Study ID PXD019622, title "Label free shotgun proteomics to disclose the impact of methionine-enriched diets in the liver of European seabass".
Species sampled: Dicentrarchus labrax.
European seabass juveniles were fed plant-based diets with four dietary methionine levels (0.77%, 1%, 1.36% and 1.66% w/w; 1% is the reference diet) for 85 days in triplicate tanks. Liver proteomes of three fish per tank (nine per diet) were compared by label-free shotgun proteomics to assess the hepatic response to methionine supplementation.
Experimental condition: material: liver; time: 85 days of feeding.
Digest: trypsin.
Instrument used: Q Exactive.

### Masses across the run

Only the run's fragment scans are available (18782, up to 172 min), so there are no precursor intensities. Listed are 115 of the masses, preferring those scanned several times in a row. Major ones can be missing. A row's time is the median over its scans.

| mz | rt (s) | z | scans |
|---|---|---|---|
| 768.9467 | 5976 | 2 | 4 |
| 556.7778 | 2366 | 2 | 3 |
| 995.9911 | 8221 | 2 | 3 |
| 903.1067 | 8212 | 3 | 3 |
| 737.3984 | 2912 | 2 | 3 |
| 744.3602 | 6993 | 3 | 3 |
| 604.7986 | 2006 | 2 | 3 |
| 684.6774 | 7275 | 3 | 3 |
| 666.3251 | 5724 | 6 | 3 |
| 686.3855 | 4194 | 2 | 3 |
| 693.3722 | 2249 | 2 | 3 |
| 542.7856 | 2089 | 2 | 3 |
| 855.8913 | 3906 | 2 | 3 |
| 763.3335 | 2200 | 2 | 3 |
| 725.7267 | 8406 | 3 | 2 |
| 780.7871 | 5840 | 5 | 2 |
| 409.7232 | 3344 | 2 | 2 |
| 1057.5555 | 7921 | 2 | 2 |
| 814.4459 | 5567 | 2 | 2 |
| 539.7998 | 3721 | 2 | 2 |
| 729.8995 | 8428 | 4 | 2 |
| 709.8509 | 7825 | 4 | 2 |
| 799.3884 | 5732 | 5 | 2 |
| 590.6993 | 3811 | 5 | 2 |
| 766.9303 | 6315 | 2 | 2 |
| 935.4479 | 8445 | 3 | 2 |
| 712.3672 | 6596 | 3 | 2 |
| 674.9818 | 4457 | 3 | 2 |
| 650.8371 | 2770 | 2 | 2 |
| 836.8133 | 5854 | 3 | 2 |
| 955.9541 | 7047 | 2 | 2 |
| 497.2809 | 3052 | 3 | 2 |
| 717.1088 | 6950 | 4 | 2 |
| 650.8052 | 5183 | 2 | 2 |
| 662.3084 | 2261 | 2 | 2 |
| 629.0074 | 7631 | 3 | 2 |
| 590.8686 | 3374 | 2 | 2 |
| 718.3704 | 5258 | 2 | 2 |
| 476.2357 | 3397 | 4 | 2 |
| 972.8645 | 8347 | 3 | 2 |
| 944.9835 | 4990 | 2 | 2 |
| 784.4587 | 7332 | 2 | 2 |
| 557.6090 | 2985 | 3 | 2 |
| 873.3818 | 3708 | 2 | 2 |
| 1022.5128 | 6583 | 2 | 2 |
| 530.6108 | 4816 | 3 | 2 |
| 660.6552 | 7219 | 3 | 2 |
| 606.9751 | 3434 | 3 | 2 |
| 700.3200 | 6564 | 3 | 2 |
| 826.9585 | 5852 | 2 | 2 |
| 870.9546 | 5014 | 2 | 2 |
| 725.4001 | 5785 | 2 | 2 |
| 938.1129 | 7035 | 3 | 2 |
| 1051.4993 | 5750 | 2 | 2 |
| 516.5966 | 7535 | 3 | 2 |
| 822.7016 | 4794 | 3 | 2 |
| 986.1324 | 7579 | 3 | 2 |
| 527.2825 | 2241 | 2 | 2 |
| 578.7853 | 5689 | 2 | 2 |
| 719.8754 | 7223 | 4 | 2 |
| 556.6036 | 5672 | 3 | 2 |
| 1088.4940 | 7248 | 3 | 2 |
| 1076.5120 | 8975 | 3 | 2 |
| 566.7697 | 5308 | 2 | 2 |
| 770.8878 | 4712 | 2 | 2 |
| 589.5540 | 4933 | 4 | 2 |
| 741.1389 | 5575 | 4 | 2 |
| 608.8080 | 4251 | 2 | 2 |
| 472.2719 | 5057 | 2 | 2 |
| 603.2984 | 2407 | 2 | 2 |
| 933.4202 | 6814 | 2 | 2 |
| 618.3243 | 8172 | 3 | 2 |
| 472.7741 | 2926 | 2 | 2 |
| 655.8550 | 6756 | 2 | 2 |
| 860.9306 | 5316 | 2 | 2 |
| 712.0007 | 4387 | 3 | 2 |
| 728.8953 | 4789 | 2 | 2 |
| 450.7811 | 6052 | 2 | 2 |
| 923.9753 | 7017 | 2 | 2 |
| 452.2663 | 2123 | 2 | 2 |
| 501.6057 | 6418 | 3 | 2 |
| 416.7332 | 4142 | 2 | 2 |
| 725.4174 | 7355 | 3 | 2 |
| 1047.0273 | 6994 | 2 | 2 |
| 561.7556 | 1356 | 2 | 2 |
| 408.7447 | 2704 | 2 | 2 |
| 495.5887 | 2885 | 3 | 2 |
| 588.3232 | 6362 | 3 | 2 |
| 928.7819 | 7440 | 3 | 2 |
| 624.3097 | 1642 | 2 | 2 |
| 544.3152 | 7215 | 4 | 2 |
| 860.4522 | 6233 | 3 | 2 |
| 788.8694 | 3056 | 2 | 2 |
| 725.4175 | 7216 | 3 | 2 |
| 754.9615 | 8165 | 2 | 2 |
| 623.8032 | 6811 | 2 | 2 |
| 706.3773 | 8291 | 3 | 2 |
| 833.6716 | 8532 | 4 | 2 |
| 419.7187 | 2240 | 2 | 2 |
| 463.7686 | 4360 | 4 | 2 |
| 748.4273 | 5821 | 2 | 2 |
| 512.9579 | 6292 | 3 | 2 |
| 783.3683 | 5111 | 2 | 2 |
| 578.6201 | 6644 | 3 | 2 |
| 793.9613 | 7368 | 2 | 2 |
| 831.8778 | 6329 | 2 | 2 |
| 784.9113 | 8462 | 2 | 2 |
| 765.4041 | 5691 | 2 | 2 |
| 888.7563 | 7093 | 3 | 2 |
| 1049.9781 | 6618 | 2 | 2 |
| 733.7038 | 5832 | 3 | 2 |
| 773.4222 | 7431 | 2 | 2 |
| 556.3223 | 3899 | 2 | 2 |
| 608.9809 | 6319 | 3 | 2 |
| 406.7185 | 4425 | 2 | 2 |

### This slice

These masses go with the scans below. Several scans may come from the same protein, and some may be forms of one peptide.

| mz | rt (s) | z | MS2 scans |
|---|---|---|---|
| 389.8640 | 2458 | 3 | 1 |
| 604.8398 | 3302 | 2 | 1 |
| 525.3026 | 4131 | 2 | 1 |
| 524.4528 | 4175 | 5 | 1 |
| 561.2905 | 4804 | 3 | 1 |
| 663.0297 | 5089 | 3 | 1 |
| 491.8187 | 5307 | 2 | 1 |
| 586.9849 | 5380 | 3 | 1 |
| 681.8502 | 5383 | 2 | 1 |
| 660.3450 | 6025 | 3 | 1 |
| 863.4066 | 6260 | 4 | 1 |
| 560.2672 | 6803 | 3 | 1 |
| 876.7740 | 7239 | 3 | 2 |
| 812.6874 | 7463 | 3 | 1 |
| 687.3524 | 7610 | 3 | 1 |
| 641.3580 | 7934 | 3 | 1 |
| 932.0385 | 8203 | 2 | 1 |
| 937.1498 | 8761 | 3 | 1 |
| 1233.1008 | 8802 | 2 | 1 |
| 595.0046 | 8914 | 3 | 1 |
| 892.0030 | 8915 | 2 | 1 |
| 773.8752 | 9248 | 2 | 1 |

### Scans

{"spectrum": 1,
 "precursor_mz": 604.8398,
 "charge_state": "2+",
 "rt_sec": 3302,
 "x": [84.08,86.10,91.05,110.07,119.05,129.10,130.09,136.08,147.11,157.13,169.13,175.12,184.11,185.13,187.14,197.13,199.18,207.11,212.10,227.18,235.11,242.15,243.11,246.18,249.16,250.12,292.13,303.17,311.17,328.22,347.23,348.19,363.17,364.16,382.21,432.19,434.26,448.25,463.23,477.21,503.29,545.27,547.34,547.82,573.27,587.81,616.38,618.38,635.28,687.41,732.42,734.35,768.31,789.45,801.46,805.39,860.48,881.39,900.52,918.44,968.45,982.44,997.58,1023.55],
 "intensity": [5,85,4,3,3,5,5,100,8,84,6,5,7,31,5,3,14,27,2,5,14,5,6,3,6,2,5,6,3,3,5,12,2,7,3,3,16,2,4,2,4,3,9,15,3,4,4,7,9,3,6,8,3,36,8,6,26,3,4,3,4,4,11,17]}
Ion assignments: 147.11 y1+, 246.18 y2+, 347.23 y3+, 434.26 y4+, 547.34 y5+, 618.38 y6+, 732.42 y7+, 789.45 y8+, 860.48 y9+, 1023.55 y10+, 185.13 b2+, 348.19 b3+, 129.10 y1-H2O+, 130.09 y1-NH3+, 573.27 b6-NH3+, 157.13 a2+, 207.11 int. YA-CO, 235.11 int. YA, 243.11 int. AGN, 292.13 int. YAG, 84.08 immonium K-NH3, 86.10 immonium L/I, 136.08 immonium Y
Proposed sequence: AIYAGNALSTVK picked at isotope +1, 0.90
Source protein: Electron transfer flavoprotein subunit alpha (etfa, A0A8C4FC33)
Probably mixed in: LITLEDEM[Oxidation]TK/2 at m/z 604.80, with 227.18 b2+, 328.22 b3+, 768.31 y6+, 881.39 y7+, 982.44 y8+

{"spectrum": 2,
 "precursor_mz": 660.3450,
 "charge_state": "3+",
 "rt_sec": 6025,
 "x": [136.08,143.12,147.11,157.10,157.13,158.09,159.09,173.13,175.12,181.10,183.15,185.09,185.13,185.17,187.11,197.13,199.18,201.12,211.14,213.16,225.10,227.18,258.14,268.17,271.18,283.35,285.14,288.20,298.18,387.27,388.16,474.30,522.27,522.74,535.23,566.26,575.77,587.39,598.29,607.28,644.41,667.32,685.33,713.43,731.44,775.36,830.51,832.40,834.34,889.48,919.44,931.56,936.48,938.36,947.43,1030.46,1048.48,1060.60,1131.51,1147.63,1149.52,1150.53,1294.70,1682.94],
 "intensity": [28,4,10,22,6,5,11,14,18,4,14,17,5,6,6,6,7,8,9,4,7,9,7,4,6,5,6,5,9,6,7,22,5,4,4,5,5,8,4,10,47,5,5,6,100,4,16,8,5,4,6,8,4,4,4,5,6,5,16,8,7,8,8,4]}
Ion assignments: 175.12 y1+, 288.20 y2+, 387.27 y3+, 474.30 y4+, 587.39 y5+, 644.41 y6+, 731.44 y7+, 830.51 y8+, 931.56 y9+, 1060.60 y10+, 1147.63 y11+, 1294.70 y12+, 185.09 b2+, 298.18 b3+, 685.33 b6+, 832.40 b7+, 919.44 b8+, 1048.48 b9+, 1149.52 b10+, 158.09 y1-NH3+, 271.18 y2-NH3+, 713.43 y7-H2O+, 667.32 b6-H2O+, 1030.46 b9-H2O+, 1131.51 b10-H2O+, 566.26 b10-H2O++, 157.10 a2+, 173.13 int. TV-CO, 183.15 int. PI-CO, 185.17 int. VI-CO, 187.11 int. VS, 201.12 int. TV, 211.14 int. PI, 213.16 int. VI, 225.10 int. SH, 258.14 int. SGL, 285.14 int. HF, 388.16 int. YSH, 535.23 int. YSHF, 136.08 immonium Y, 1150.53 b10+ iso1
Proposed sequence: SPIYSHFSETVSGLSVIR, 0.99
Source protein: Canalicular multispecific organic anion transporter 1 (abcc2, A0A8P4K7F6)

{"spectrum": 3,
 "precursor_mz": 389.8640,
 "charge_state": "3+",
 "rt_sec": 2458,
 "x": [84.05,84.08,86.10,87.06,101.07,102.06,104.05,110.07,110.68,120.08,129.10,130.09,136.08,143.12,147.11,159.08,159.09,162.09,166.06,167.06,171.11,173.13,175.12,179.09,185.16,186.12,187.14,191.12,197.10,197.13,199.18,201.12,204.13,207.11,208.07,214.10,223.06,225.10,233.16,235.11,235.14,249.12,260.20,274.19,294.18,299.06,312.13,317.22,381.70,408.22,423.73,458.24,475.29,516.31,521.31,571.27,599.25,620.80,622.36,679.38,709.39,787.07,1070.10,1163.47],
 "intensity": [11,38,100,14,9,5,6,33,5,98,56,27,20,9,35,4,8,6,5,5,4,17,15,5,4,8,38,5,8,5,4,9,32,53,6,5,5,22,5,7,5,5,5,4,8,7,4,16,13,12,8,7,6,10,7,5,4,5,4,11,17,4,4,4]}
Ion assignments: 147.11 y1+, 204.13 y2+, 317.22 y3+, 475.29 y5+, 622.36 y6+, 709.39 y7+, 423.73 y8++, 235.11 b2+, 129.10 y1-H2O+, 130.09 y1-NH3+, 186.12 y2-H2O+, 458.24 y9-H2O++, 207.11 a2+, 143.12 int. LG-CO, 159.08 int. SA, 171.11 int. LG, 197.10 int. SH-CO, 225.10 int. SH, 312.13 int. SHS, 84.08 immonium K-NH3, 86.10 immonium L/I, 110.07 immonium H, 120.08 immonium F
Proposed sequence: SFSHSFSALGK, 0.99
Source protein: MIF4G domain-containing protein (LOC127374963, A0A8C4EF64)

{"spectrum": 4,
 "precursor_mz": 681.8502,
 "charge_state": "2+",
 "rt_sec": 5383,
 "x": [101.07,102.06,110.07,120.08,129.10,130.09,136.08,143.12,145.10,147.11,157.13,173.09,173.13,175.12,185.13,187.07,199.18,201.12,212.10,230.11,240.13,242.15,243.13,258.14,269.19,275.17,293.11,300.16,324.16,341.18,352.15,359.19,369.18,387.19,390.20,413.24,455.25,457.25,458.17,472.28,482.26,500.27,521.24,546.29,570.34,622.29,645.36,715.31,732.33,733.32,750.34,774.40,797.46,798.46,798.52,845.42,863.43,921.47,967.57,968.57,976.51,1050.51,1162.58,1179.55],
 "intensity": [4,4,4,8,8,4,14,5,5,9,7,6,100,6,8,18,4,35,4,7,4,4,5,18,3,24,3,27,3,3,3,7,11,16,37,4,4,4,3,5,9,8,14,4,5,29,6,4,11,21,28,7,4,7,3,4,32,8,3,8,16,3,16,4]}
Ion assignments: 147.11 y1+, 976.51 y8+, 1162.58 y10+, 201.12 b2+, 258.14 b3+, 387.19 b4+, 129.10 y1-H2O+, 130.09 y1-NH3+, 240.13 b3-H2O+, 369.18 b4-H2O+, 173.13 a2+, 359.19 a4+, 300.16 int. LGE, 101.07 immonium Q, 102.06 immonium E
Proposed sequence: SLGEQKEALMEK, 0.45 / none of these, 0.55
Source protein: Formin-like 1a (fmnl1a, A0A8C4NPP3), if the peptide is right
Probably mixed in: IAEEFEVELER/2 at m/z 682.34, with 175.12 y1+, 185.13 b2+, 546.29 y4+, 645.36 y5+, 774.40 y6+, 921.47 y7+, 1050.51 y8+, 1179.55 y9+

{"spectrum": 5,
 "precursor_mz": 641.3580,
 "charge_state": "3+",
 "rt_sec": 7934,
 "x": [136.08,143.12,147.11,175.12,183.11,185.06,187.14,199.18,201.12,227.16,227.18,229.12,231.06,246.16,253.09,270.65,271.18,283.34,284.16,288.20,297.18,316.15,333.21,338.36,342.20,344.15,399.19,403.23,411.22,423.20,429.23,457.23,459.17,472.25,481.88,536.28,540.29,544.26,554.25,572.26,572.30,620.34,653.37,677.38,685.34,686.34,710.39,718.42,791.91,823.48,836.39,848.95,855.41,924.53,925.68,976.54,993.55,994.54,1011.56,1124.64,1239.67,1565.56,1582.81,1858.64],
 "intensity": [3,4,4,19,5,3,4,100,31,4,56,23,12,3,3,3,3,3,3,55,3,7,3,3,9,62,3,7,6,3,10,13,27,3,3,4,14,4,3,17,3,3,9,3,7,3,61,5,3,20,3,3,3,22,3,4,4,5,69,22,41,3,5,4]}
Ion assignments: 175.12 y1+, 288.20 y2+, 403.23 y3+, 540.29 y4+, 270.65 y4++, 653.37 y5+, 710.39 y6+, 823.48 y7+, 924.53 y8+, 1011.56 y9+, 1124.64 y10+, 1239.67 y11+, 620.34 y11++, 1582.81 y14+, 791.91 y14++, 227.18 b2+, 271.18 y2-NH3+, 993.55 y9-H2O+, 994.54 y9-NH3+, 199.18 a2+, 183.11 int. IS-H2O, 201.12 int. IS, 229.12 int. ID, 231.06 int. DD, 253.09 int. HD, 316.15 int. DIS, 342.20 int. LID, 344.15 int. IDD, 423.20 int. GLHD, 429.23 int. IDIS, 457.23 int. LIDD, 459.17 int. DDID
Proposed sequence: ILIDDIDISTIGLHDLR, 0.99
Source protein: Canalicular multispecific organic anion transporter 1 (abcc2, A0A8P4K7F6)

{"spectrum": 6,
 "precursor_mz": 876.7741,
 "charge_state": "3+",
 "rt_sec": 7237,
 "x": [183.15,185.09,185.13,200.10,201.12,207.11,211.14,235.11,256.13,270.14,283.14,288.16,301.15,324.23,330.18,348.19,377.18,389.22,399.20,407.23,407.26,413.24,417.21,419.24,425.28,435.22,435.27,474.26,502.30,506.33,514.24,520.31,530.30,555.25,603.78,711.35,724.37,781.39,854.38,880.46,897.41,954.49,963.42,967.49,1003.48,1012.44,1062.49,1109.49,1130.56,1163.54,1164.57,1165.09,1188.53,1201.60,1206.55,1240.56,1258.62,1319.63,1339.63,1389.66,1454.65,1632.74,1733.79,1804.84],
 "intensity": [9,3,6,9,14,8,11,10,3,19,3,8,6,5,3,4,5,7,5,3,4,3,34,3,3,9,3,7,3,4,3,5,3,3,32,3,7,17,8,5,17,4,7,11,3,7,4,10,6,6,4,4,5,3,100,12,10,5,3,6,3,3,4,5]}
Ion assignments: 377.18 y3+, 514.24 y4+, 724.37 y6+, 781.39 y7+, 880.46 y8+, 967.49 y9+, 1130.56 y10+, 1201.60 y11+, 1258.62 y12+, 1389.66 y13+, 1632.74 y15+, 1733.79 y16+, 1804.84 y17+, 200.10 b3+, 301.15 b4+, 283.14 b4-H2O+, 270.14 int. ATP, 324.23 int. PLI, 425.28 int. TPLI
Proposed sequence: GAATPLITVATNEMGAYSVGPLHSDR, 0.99
Source protein: Nodal modulator 1 (nomo, A0A8C4IBJ2)
Probably mixed in: SISFIPPDGEYELMR/2 at m/z 877.43, with 201.12 b2+, 288.16 b3+, 419.24 y3+, 435.22 b4+, 711.35 y5+, 897.41 y7+, 1012.44 y8+, 1109.49 y9+, 1206.55 y10+, 1319.63 y11+

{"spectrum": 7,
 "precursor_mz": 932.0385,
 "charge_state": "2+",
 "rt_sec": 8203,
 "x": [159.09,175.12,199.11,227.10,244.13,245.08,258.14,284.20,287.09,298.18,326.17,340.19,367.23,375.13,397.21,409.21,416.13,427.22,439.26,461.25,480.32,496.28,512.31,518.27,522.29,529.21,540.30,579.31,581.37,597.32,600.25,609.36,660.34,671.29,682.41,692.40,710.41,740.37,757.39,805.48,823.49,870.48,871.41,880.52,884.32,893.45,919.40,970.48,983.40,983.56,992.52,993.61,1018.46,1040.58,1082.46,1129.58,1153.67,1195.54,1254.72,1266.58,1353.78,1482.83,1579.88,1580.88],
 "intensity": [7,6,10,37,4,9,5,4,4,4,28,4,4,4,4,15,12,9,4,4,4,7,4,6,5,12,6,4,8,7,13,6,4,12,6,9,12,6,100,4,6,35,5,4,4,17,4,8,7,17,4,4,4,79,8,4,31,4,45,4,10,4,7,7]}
Ion assignments: 175.12 y1+, 461.25 y4+, 518.27 y5+, 660.34 y7+, 757.39 y8+, 870.48 y9+, 983.56 y10+, 1040.58 y11+, 1153.67 y12+, 1254.72 y13+, 1353.78 y14+, 1482.83 y15+, 1579.88 y16+, 284.20 b3+, 609.36 b6+, 710.41 b7+, 823.49 b8+, 880.52 b9+, 993.61 b10+, 740.37 y8-NH3+, 692.40 b7-H2O+, 805.48 b8-H2O+, 581.37 a6+, 682.41 a7+, 199.11 int. PE-CO, 227.10 int. PE, 326.17 int. PEV, 340.19 int. LPE, 397.21 int. GLPE, 427.22 int. PEVT, 439.26 int. LPEV, 540.30 int. PEVTL, 597.32 int. PEVTLG, 1580.88 y16+ iso1
Proposed sequence: LGLPEVTLGLLPAAGGTQR, 0.99
Source protein: Peroxisomal bifunctional enzyme (ehhadh, A0A8C4NT06)

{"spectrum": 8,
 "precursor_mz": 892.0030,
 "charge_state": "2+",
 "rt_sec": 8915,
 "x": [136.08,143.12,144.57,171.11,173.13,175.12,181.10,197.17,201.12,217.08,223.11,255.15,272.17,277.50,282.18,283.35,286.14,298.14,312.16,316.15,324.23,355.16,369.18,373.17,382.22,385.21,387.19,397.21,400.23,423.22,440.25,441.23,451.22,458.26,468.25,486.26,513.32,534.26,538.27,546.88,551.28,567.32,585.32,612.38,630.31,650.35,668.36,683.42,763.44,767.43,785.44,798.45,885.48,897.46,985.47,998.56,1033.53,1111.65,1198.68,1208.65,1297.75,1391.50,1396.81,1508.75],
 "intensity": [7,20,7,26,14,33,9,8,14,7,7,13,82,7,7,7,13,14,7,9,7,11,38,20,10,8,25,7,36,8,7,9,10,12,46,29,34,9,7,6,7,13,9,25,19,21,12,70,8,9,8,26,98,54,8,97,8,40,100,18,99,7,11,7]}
Ion assignments: 175.12 y1+, 272.17 y2+, 400.23 y3+, 513.32 y4+, 612.38 y5+, 683.42 y6+, 798.45 y7+, 885.48 y8+, 998.56 y9+, 1111.65 y10+, 1198.68 y11+, 1297.75 y12+, 1396.81 y13+, 171.11 b2+, 286.14 b3+, 387.19 b4+, 486.26 b5+, 585.32 b6+, 785.44 b8+, 255.15 y2-NH3+, 382.22 y3-H2O+, 369.18 b4-H2O+, 468.25 b5-H2O+, 567.32 b6-H2O+, 767.43 b8-H2O+, 143.12 a2+, 458.26 a5+, 173.13 int. TV-CO, 201.12 int. TV, 217.08 int. DT, 298.14 int. DTV-H2O, 316.15 int. DTV, 373.17 int. SDAV
Proposed sequence: GLDTVVSLLSDAVLQPR, 0.99
Source protein: Mitochondrial-processing peptidase subunit alpha (A0A8P4GHV4)

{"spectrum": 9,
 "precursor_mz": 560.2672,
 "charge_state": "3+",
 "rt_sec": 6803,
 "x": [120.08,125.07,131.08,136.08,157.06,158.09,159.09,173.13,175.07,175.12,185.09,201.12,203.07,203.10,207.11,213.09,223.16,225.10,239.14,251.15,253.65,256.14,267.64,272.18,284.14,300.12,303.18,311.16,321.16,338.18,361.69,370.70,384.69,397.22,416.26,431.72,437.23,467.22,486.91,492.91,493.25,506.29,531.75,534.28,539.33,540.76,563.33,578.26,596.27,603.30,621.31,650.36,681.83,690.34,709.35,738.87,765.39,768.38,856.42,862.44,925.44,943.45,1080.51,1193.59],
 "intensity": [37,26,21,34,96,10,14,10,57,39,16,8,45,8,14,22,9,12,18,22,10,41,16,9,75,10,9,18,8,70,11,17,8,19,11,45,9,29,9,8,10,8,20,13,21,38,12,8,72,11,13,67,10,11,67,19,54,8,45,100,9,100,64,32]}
Ion assignments: 175.12 y1+, 338.18 y2+, 467.22 y3+, 596.27 y4+, 709.35 y5+, 856.42 y6+, 943.45 y7+, 1080.51 y8+, 540.76 y8++, 1193.59 y9+, 690.34 y10++, 738.87 y11++, 492.91 y11+++, 203.07 b2+, 300.12 b3+, 158.09 y1-NH3+, 321.16 y2-NH3+, 578.26 y4-H2O+, 925.44 y7-H2O+, 531.75 y8-H2O++, 681.83 y10-NH3++, 175.07 a2+, 185.09 int. DP-CO, 213.09 int. DP, 223.16 int. LH-CO, 225.10 int. HS, 251.15 int. LH, 256.14 int. PW-CO, 284.14 int. PW, 397.22 int. PWL, 437.23 int. WLH, 534.28 int. PWLH, 621.31 int. PWLHS, 768.38 int. PWLHSF, 120.08 immonium F, 136.08 immonium Y, 159.09 immonium W, 493.25 y11+++ iso1
Proposed sequence: SDPWLHSFLEEYR, 0.99
Source protein: Peroxisomal bifunctional enzyme (ehhadh, A0A8C4NT06)

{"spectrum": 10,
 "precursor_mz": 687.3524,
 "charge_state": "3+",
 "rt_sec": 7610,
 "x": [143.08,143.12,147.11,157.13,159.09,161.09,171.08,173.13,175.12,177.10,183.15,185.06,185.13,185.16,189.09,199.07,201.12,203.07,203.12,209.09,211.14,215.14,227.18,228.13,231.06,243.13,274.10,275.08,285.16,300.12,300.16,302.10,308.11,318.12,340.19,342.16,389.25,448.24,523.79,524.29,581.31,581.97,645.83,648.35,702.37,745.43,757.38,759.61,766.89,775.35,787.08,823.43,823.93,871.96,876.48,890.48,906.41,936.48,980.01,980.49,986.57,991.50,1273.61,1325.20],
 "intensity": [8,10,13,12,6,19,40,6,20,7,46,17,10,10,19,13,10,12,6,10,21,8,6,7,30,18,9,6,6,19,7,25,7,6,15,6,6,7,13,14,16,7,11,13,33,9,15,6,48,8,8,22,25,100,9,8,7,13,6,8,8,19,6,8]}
Ion assignments: 175.12 y1+, 448.24 y3+, 648.35 y5+, 890.48 y7+, 523.79 y8++, 581.31 y9++, 645.83 y10++, 702.37 y11++, 766.89 y12++, 823.43 y13++, 871.96 y14++, 936.48 y15++, 189.09 b2+, 1273.61 y10-NH3+, 171.08 b2-H2O+, 300.12 b3-H2O+, 161.09 a2+, 173.13 int. SL-CO, 183.15 int. PI-CO, 201.12 int. SL, 211.14 int. PI, 215.14 int. IE-CO, 227.18 int. LI, 243.13 int. IE, 340.19 int. EPI, 524.29 y8++ iso1, 823.93 y13++ iso1
Proposed sequence: TSEPIEIEDRLESLIC[Carbamidomethyl]R, 0.99
Source protein: MIF4G domain-containing protein (LOC127374963, A0A8C4EF64)

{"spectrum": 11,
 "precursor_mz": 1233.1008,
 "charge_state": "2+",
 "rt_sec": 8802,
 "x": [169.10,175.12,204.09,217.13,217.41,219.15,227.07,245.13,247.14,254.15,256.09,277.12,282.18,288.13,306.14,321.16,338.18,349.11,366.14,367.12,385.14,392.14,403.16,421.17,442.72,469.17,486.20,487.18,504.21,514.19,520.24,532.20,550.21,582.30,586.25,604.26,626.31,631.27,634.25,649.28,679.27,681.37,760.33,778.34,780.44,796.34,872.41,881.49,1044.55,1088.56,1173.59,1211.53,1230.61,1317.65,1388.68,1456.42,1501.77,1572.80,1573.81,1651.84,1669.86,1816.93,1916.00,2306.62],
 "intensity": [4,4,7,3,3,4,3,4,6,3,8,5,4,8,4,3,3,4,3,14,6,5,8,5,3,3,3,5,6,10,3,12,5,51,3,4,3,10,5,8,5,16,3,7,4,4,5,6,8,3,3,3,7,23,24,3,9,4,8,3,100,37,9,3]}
Ion assignments: 175.12 y1+, 338.18 y2+, 582.30 y4+, 681.37 y5+, 780.44 y6+, 881.49 y7+, 1044.55 y8+, 1173.59 y9+, 1230.61 y10+, 1317.65 y11+, 1388.68 y12+, 1501.77 y13+, 1572.80 y14+, 1669.86 y15+, 1816.93 y16+, 1916.00 y17+, 550.21 b5+, 649.28 b6+, 796.34 b7+, 321.16 y2-NH3+, 1651.84 y15-H2O+, 227.07 b2-H2O+, 385.14 b4-H2O+, 532.20 b5-H2O+, 631.27 b6-H2O+, 778.34 b7-H2O+, 169.10 int. PA, 217.13 int. FP-CO, 219.15 int. FV-CO, 245.13 int. FP, 247.14 int. FV, 282.18 int. PAL, 288.13 int. GTF-H2O, 306.14 int. GTF, 421.17 int. DGTF
Proposed sequence: EDGTFVFPALASGEYTVVPFYR, 0.99
Source protein: Nodal modulator 1 (nomo, A0A8C4IBJ2)

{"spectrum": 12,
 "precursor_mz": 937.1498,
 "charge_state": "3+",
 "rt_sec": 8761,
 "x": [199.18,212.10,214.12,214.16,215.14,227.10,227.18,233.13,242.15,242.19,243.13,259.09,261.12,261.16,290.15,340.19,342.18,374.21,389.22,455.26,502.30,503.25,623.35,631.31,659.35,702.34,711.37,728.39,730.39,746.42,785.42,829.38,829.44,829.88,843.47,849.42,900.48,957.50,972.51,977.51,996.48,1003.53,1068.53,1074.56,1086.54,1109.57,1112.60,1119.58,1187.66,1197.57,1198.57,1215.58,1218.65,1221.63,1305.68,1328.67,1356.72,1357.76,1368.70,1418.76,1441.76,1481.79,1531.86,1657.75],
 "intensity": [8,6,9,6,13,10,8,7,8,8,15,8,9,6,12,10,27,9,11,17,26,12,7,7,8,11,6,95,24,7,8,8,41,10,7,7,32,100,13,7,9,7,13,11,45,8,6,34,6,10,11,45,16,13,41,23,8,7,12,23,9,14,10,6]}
Ion assignments: 290.15 y2+, 389.22 y3+, 502.30 y4+, 728.39 y6+, 829.44 y7+, 900.48 y8+, 957.50 y9+, 1086.54 y10+, 1215.58 y11+, 1328.67 y12+, 1441.76 y13+, 746.42 b6+, 1003.53 b8+, 1074.56 b9+, 1221.63 b10+, 1368.70 b11+, 1481.79 b12+, 711.37 y6-NH3+, 1068.53 y10-H2O+, 1197.57 y11-H2O+, 199.18 int. LL-CO, 215.14 int. LE-CO, 227.10 int. PE, 227.18 int. LL, 233.13 int. PY-CO, 242.19 int. LK, 243.13 int. LE, 259.09 int. EE, 261.12 int. PY, 261.16 int. FL, 340.19 int. PEL, 374.21 int. PYL, 503.25 int. PYLE, 631.31 int. PYLEQ, 702.34 int. PYLEQA, 1198.57 y11-H2O+ iso1
Proposed sequence: MLKPYLEQAFFLLEEGATPELVDR, 0.99
Source protein: Peroxisomal bifunctional enzyme (ehhadh, A0A8C4NT06)

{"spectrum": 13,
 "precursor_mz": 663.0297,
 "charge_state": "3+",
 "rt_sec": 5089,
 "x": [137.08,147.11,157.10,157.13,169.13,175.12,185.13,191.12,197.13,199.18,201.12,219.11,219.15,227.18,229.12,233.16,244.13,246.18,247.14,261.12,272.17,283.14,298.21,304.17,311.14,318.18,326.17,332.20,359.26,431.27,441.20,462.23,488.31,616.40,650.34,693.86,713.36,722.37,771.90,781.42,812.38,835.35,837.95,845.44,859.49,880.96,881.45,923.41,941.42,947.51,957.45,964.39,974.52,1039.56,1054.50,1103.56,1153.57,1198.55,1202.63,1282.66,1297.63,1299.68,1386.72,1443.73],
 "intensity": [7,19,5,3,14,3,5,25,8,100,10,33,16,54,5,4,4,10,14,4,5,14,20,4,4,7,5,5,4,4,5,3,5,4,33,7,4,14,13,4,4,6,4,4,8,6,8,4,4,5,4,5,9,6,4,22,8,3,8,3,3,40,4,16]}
Ion assignments: 147.11 y1+, 246.18 y2+, 359.26 y3+, 488.31 y4+, 616.40 y5+, 859.49 y7+, 974.52 y8+, 1103.56 y9+, 1202.63 y10+, 1299.68 y11+, 650.34 y11++, 1386.72 y12+, 693.86 y12++, 1443.73 y13+, 722.37 y13++, 771.90 y14++, 845.44 y15++, 880.96 y16++, 227.18 b2+, 298.21 b3+, 1282.66 y11-NH3+, 713.36 y13-H2O++, 199.18 a2+, 157.10 int. VG, 157.13 int. IA-CO, 169.13 int. PV-CO, 185.13 int. IA, 191.12 int. AF-CO, 197.13 int. PV, 201.12 int. VE-CO, 219.11 int. AF, 219.15 int. FV-CO, 229.12 int. VE, 244.13 int. VGS, 247.14 int. FV, 304.17 int. FVG, 318.18 int. AFV, 326.17 int. PVE, 332.20 int. IAF, 431.27 int. IAFV, 441.20 int. PVED, 881.45 y16++ iso1
Proposed sequence: IIAFVGSPVEDNEKELVK, 0.99
Source protein: 26S proteasome non-ATPase regulatory subunit 4 (A0A8C4GSL8)

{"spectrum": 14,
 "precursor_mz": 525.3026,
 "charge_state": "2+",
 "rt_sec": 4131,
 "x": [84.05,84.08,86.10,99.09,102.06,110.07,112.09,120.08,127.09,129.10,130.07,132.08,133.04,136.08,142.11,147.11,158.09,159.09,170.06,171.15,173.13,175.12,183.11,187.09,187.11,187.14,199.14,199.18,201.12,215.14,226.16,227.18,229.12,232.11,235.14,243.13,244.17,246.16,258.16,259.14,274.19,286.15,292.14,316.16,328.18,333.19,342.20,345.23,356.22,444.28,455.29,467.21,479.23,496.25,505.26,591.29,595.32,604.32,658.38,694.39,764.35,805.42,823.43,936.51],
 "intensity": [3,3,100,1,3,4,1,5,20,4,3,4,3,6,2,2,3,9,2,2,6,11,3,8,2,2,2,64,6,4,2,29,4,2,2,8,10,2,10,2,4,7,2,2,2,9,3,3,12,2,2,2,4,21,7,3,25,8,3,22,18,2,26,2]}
Ion assignments: 175.12 y1+, 333.19 y3+, 496.25 y4+, 595.32 y5+, 694.39 y6+, 823.43 y7+, 936.51 y8+, 227.18 b2+, 356.22 b3+, 455.29 b4+, 158.09 y1-NH3+, 259.14 y2-NH3+, 316.16 y3-NH3+, 479.23 y4-NH3+, 805.42 y7-H2O+, 199.18 a2+, 171.15 int. VV-CO, 199.14 int. VV, 201.12 int. EV-CO, 215.14 int. LE-CO, 229.12 int. EV, 243.13 int. LE, 328.18 int. EVV, 342.20 int. LEV, 84.05 immonium E-H2O, 86.10 immonium L/I, 102.06 immonium E, 112.09 immonium R-NH3, 136.08 immonium Y
Proposed sequence: LLEVVYGTR, 0.99
Source protein: Peroxisomal bifunctional enzyme (ehhadh, A0A8C4NT06)

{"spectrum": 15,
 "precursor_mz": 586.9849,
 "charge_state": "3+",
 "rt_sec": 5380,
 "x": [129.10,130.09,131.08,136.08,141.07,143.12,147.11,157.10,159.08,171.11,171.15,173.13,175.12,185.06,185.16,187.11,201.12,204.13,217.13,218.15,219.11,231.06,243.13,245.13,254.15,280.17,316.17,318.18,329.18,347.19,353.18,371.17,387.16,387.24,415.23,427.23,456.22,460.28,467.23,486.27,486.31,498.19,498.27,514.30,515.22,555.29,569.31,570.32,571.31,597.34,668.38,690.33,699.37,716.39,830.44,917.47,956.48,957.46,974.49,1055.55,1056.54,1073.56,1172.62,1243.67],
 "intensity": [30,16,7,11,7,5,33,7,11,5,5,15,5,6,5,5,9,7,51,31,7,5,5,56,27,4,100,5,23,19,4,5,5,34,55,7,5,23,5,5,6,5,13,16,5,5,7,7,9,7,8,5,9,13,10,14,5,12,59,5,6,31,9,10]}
Ion assignments: 147.11 y1+, 218.15 y2+, 347.19 y3+, 460.28 y4+, 716.39 y6+, 830.44 y7+, 917.47 y8+, 974.49 y9+, 1073.56 y10+, 1172.62 y11+, 1243.67 y12+, 159.08 b2+, 129.10 y1-H2O+, 130.09 y1-NH3+, 201.12 y2-NH3+, 329.18 y3-H2O+, 570.32 y5-H2O+, 571.31 y5-NH3+, 699.37 y6-NH3+, 956.48 y9-H2O+, 957.46 y9-NH3+, 1055.55 y10-H2O+, 1056.54 y10-NH3+, 141.07 b2-H2O+, 254.15 b3-H2O+, 498.27 b5-H2O+, 569.31 b6-H2O+, 668.38 b7-H2O+, 131.08 a2+, 143.12 int. AV-CO, 157.10 int. VG, 171.11 int. AV, 217.13 int. PF-CO, 219.11 int. FA, 243.13 int. IE, 245.13 int. PF, 316.17 int. PFA, 318.18 int. FAV, 371.17 int. NQQ, 387.16 int. GSNQ, 415.23 int. PFAV, 514.30 int. PFAVV
Proposed sequence: ASIPFAVVGSNQQIEAK, 0.99
Source protein: Septin (septin2, A0A8C4DQM8)

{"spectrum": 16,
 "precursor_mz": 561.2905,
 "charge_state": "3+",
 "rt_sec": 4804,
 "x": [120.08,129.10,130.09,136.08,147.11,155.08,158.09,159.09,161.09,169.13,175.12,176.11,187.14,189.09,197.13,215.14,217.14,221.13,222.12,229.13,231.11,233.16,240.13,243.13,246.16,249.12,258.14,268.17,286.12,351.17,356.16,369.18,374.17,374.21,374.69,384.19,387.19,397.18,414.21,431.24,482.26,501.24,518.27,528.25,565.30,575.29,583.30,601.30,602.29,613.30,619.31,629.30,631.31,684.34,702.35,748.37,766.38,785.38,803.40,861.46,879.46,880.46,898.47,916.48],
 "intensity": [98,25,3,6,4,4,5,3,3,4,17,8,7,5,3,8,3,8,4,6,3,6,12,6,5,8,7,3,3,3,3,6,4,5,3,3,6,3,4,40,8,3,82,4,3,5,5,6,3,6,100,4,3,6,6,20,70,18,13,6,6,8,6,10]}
Ion assignments: 175.12 y1+, 246.16 y2+, 374.21 y3+, 431.24 y4+, 518.27 y5+, 619.31 y6+, 766.38 y7+, 879.46 y8+, 258.14 b2+, 387.19 b3+, 631.31 b5+, 702.35 b6+, 803.40 b7+, 916.48 b8+, 158.09 y1-NH3+, 229.13 y2-NH3+, 414.21 y4-NH3+, 501.24 y5-NH3+, 601.30 y6-H2O+, 602.29 y6-NH3+, 748.37 y7-H2O+, 374.69 y7-H2O++, 861.46 y8-H2O+, 240.13 b2-H2O+, 369.18 b3-H2O+, 482.26 b4-H2O+, 613.30 b5-H2O+, 684.34 b6-H2O+, 785.38 b7-H2O+, 898.47 b8-H2O+, 161.09 int. TS-CO, 187.14 int. TL-CO, 189.09 int. TS, 197.13 int. TL-H2O, 215.14 int. TL, 221.13 int. FT-CO, 231.11 int. FT-H2O, 243.13 int. EL, 249.12 int. FT, 356.16 int. ELM-H2O, 374.17 int. ELM, 120.08 immonium F
Proposed sequence: EKELMATLFTSGQAR, 0.99
Source protein: Peroxisomal bifunctional enzyme (ehhadh, A0A8C4NT06)

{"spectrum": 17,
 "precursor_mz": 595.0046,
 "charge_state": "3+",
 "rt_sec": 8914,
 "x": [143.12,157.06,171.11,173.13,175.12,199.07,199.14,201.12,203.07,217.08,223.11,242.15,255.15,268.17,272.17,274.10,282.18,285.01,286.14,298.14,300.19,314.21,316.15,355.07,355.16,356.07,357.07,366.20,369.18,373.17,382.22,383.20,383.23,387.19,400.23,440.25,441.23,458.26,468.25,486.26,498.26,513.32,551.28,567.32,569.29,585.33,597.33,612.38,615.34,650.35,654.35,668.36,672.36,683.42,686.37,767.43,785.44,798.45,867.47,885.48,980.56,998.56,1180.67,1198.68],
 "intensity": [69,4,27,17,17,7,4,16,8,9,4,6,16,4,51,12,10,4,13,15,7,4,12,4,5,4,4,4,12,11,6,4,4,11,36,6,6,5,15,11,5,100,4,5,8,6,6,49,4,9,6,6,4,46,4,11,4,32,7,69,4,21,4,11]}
The same neutral mass as scan 8, in a different charge state and at about the same time. Shared peaks include scan 8's y3+, y4+, y5+, y6+, y7+, y8+, y9+ and y11+.
Ion assignments: 175.12 y1+, 272.17 y2+, 400.23 y3+, 513.32 y4+, 612.38 y5+, 683.42 y6+, 798.45 y7+, 885.48 y8+, 998.56 y9+, 1198.68 y11+, 171.11 b2+, 286.14 b3+, 387.19 b4+, 486.26 b5+, 585.33 b6+, 672.36 b7+, 785.44 b8+, 255.15 y2-NH3+, 382.22 y3-H2O+, 383.20 y3-NH3+, 867.47 y8-H2O+, 980.56 y9-H2O+, 1180.67 y11-H2O+, 369.18 b4-H2O+, 468.25 b5-H2O+, 567.32 b6-H2O+, 654.35 b7-H2O+, 767.43 b8-H2O+, 143.12 a2+, 458.26 a5+, 173.13 int. TV-CO, 199.07 int. DT-H2O, 199.14 int. VV, 201.12 int. TV, 203.07 int. SD, 217.08 int. DT, 242.15 int. LQ, 274.10 int. SDA, 282.18 int. TVV-H2O, 298.14 int. DTV-H2O, 300.19 int. TVV, 314.21 int. SLL, 316.15 int. DTV, 373.17 int. SDAV
Proposed sequence: GLDTVVSLLSDAVLQPR, 0.99
Source protein: Mitochondrial-processing peptidase subunit alpha (A0A8P4GHV4)

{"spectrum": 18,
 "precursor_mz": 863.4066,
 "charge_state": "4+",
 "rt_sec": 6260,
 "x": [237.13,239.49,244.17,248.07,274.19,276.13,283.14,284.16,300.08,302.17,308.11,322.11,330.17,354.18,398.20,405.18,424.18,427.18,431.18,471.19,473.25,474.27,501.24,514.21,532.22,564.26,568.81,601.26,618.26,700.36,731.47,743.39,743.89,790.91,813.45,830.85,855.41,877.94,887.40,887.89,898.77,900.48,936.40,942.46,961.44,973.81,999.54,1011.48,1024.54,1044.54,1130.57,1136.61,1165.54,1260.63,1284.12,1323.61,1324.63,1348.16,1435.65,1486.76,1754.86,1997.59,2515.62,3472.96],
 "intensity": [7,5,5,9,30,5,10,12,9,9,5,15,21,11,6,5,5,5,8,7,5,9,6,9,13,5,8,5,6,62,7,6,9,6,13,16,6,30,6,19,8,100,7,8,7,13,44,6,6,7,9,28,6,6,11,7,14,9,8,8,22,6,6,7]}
Ion assignments: 274.19 y2+, 474.27 y4+, 700.36 y6+, 813.45 y7+, 900.48 y8+, 999.54 y9+, 1136.61 y10+, 568.81 y10++, 743.39 y13++, 1754.86 y16+, 877.94 y16++, 898.77 y24+++, 973.81 y26+++, 330.17 b3+, 532.22 b5+, 514.21 b5-H2O+, 302.17 a3+, 237.13 int. VH, 276.13 int. FQ, 283.14 int. PQG, 308.11 int. FC[Carbamidomethyl], 354.18 int. PQGA, 398.20 int. KPGD, 427.18 int. PEAE, 431.18 int. IDSD, 501.24 int. PQGAF, 743.89 y13++ iso1
Proposed sequence: TIDSDPQGAFC[Carbamidomethyl]FQTKPGDYSVHVSLPEAEVR, 0.90
Source protein: Nodal modulator 1 (nomo, A0A8C4IBJ2)

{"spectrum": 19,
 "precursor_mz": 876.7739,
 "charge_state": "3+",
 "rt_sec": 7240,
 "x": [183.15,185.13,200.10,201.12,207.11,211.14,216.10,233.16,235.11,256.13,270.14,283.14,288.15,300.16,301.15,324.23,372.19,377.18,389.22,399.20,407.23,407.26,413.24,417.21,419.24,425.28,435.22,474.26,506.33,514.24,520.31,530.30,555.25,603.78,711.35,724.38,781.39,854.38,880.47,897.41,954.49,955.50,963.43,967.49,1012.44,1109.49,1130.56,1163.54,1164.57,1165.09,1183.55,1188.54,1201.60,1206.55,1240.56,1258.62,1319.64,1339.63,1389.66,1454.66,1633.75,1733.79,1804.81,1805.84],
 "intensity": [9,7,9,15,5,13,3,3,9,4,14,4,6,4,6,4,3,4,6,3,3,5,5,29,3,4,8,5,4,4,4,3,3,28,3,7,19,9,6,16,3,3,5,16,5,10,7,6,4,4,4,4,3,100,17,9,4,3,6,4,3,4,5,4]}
The same precursor as scan 6 and at about the same time. The peaks in common include that scan's y8+, y9+, y10+, y11+, y12+, y13+, y16+ and y17+.
Ion assignments: 377.18 y3+, 514.24 y4+, 724.38 y6+, 781.39 y7+, 880.47 y8+, 967.49 y9+, 1130.56 y10+, 1201.60 y11+, 1258.62 y12+, 1389.66 y13+, 1733.79 y16+, 1804.81 y17+, 200.10 b3+, 301.15 b4+, 283.14 b4-H2O+, 270.14 int. ATP, 324.23 int. PLI, 425.28 int. TPLI
Proposed sequence: GAATPLITVATNEMGAYSVGPLHSDR, 0.99
Source protein: Nodal modulator 1 (nomo, A0A8C4IBJ2)
Probably mixed in: SISFIPPDGEYELMR/2 at m/z 877.43, with 201.12 b2+, 288.15 b3+, 419.24 y3+, 435.22 b4+, 711.35 y5+, 897.41 y7+, 1012.44 y8+, 1109.49 y9+, 1206.55 y10+, 1319.64 y11+

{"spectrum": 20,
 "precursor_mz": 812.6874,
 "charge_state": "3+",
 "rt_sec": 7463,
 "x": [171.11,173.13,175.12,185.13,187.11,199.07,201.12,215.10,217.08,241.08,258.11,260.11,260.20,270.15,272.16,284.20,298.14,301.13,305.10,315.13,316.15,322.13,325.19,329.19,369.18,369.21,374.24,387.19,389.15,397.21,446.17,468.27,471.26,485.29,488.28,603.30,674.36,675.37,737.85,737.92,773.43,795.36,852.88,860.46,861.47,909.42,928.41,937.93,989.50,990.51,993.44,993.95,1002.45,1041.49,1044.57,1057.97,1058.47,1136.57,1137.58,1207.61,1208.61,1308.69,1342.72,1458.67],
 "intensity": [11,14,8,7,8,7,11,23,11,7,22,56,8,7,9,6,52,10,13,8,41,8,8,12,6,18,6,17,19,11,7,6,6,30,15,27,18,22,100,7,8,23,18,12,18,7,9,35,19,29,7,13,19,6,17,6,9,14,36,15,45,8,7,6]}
Ion assignments: none
Proposed sequence: no confident match

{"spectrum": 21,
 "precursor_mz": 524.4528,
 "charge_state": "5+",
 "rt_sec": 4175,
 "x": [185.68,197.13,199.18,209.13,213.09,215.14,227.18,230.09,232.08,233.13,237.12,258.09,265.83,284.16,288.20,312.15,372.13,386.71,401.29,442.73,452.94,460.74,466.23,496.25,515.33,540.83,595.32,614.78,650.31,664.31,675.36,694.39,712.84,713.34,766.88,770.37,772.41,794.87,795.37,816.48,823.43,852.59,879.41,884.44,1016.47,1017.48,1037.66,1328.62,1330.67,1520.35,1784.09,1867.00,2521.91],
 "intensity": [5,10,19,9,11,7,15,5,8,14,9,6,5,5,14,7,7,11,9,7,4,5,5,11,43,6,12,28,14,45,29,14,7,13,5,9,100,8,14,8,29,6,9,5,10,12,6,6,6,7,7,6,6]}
Ion assignments: 288.20 y2+, 401.29 y3+, 515.33 y4+, 675.36 y5+, 772.41 y6+, 386.71 y6++, 879.41 b7+, 1016.47 b8+, 614.78 b10++, 664.31 b11++, 712.84 b12++, 215.14 a2+, 197.13 int. VP, 199.18 int. LL-CO, 213.09 int. PD, 227.18 int. LL, 230.09 int. PC[Carbamidomethyl]-CO, 258.09 int. PC[Carbamidomethyl], 312.15 int. PDV, 372.13 int. PC[Carbamidomethyl]N, 1017.48 b8+ iso1
Proposed sequence: LEHYHQAHPDVPYMQPC[Carbamidomethyl]NLLR, 0.99
Source protein: Peroxisomal bifunctional enzyme (ehhadh, A0A8C4NT06)

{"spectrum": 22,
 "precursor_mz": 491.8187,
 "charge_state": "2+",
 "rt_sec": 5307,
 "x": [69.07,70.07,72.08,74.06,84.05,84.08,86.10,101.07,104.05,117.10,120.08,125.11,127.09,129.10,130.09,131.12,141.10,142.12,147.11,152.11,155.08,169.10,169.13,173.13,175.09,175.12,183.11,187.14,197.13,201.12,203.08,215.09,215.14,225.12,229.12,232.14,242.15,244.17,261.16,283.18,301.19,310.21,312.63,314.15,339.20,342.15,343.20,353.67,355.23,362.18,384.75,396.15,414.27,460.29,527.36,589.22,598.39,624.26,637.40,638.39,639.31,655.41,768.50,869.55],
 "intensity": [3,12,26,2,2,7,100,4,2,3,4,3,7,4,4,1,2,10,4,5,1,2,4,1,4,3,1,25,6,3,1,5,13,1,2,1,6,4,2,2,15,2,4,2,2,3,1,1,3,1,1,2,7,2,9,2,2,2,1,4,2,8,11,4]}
Ion assignments: 147.11 y1+, 244.17 y2+, 301.19 y3+, 414.27 y4+, 527.36 y5+, 655.41 y6+, 768.50 y7+, 384.75 y7++, 869.55 y8+, 215.14 b2+, 129.10 y1-H2O+, 130.09 y1-NH3+, 283.18 y3-H2O+, 638.39 y6-NH3+, 197.13 b2-H2O+, 310.21 b3-H2O+, 187.14 a2+, 127.09 int. GP-CO, 155.08 int. GP, 242.15 int. LQ, 343.20 int. TLQ, 355.23 int. LQL, 70.07 immonium P, 74.06 immonium T, 84.05 immonium Q-NH3, 84.08 immonium K-NH3, 86.10 immonium L/I, 101.07 immonium Q
Proposed sequence: LTLQLLGPK, 0.99
Source protein: Alpha-L-fucosidase (LOC127357702, A0A8C4H0D8)

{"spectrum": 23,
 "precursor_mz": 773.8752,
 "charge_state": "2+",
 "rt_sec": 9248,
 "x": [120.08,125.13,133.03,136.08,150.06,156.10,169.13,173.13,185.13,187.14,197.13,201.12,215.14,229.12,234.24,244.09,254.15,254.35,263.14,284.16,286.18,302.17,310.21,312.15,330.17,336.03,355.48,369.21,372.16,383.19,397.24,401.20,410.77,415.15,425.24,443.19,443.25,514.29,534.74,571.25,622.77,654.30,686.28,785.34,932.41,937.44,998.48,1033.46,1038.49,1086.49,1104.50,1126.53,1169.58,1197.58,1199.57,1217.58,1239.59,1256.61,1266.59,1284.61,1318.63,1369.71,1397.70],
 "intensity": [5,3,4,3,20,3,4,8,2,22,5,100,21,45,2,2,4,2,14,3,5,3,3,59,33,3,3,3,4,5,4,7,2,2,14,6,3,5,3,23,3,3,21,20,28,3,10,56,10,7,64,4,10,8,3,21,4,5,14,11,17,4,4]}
Ion assignments: 1104.50 y9+, 1217.58 y10+, 201.12 b2+, 330.17 b3+, 443.25 b4+, 1086.49 y9-H2O+, 1199.57 y10-H2O+, 312.15 b3-H2O+, 425.24 b4-H2O+, 173.13 a2+, 302.17 a3+
Proposed sequence: ISELEVEDENEIK, 0.90
Source protein: Cyclin-D-binding Myb-like transcription factor 1 (A0A8C4HA48)

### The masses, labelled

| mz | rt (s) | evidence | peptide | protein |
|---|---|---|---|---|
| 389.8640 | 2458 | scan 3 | SFSHSFSALGK | MIF4G domain-containing protein (A0A8C4EF64) |
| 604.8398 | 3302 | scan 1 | AIYAGNALSTVK picked at isotope +1 | etfa |
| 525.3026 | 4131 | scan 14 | LLEVVYGTR | ehhadh |
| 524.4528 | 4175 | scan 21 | LEHYHQAHPDVPYMQPC[Carbamidomethyl]NLLR | ehhadh |
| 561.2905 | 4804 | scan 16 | EKELMATLFTSGQAR | ehhadh |
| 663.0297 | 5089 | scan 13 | IIAFVGSPVEDNEKELVK | 26S proteasome non-ATPase regulatory subunit 4 (A0A8C4GSL8) |
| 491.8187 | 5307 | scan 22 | LTLQLLGPK | Alpha-L-fucosidase (A0A8C4H0D8) |
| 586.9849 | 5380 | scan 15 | ASIPFAVVGSNQQIEAK | septin2 |
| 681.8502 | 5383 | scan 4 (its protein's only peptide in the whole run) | SLGEQKEALMEK (only a guess) | fmnl1a, if the peptide is right (rests on one peptide) |
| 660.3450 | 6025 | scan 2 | SPIYSHFSETVSGLSVIR | abcc2 |
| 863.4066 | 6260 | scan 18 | TIDSDPQGAFC[Carbamidomethyl]FQTKPGDYSVHVSLPEAEVR | nomo |
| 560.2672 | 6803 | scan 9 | SDPWLHSFLEEYR | ehhadh |
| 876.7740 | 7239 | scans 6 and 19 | GAATPLITVATNEMGAYSVGPLHSDR | nomo |
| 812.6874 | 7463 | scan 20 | no label | - |
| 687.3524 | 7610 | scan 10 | TSEPIEIEDRLESLIC[Carbamidomethyl]R | MIF4G domain-containing protein (A0A8C4EF64) |
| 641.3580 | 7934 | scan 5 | ILIDDIDISTIGLHDLR | abcc2 |
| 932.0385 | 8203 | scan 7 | LGLPEVTLGLLPAAGGTQR | ehhadh |
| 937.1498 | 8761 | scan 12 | MLKPYLEQAFFLLEEGATPELVDR | ehhadh |
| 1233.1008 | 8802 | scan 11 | EDGTFVFPALASGEYTVVPFYR | nomo |
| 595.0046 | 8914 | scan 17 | GLDTVVSLLSDAVLQPR | Mitochondrial-processing peptidase subunit alpha (A0A8P4GHV4) |
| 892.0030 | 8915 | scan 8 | GLDTVVSLLSDAVLQPR | Mitochondrial-processing peptidase subunit alpha (A0A8P4GHV4) |
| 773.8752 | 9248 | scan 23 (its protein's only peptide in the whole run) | ISELEVEDENEIK | Cyclin-D-binding Myb-like transcription factor 1 (A0A8C4HA48) (rests on one peptide) |

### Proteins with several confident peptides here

- Scans 2 and 5: 2 peptides of Canalicular multispecific organic anion transporter 1 (abcc2, A0A8P4K7F6). These scans cover residues 1193-1210 and 1394-1410 of its 1581 residues.
- Scans 3 and 10: 2 peptides of MIF4G domain-containing protein (LOC127374963, A0A8C4EF64). These scans cover residues 36-52 and 573-583 of its 803 residues.
- Scans 6, 11, 18 and 19: 3 peptides of Nodal modulator 1 (nomo, A0A8C4IBJ2). These scans cover residues 272-293, 442-472 and 821-846 of its 1221 residues.
- Scans 7, 9, 12, 14, 16 and 21: 6 peptides of Peroxisomal bifunctional enzyme (ehhadh, A0A8C4NT06). These scans cover residues 119-137, 251-265, 438-446, 480-503, 588-600 and 675-695 of its 719 residues.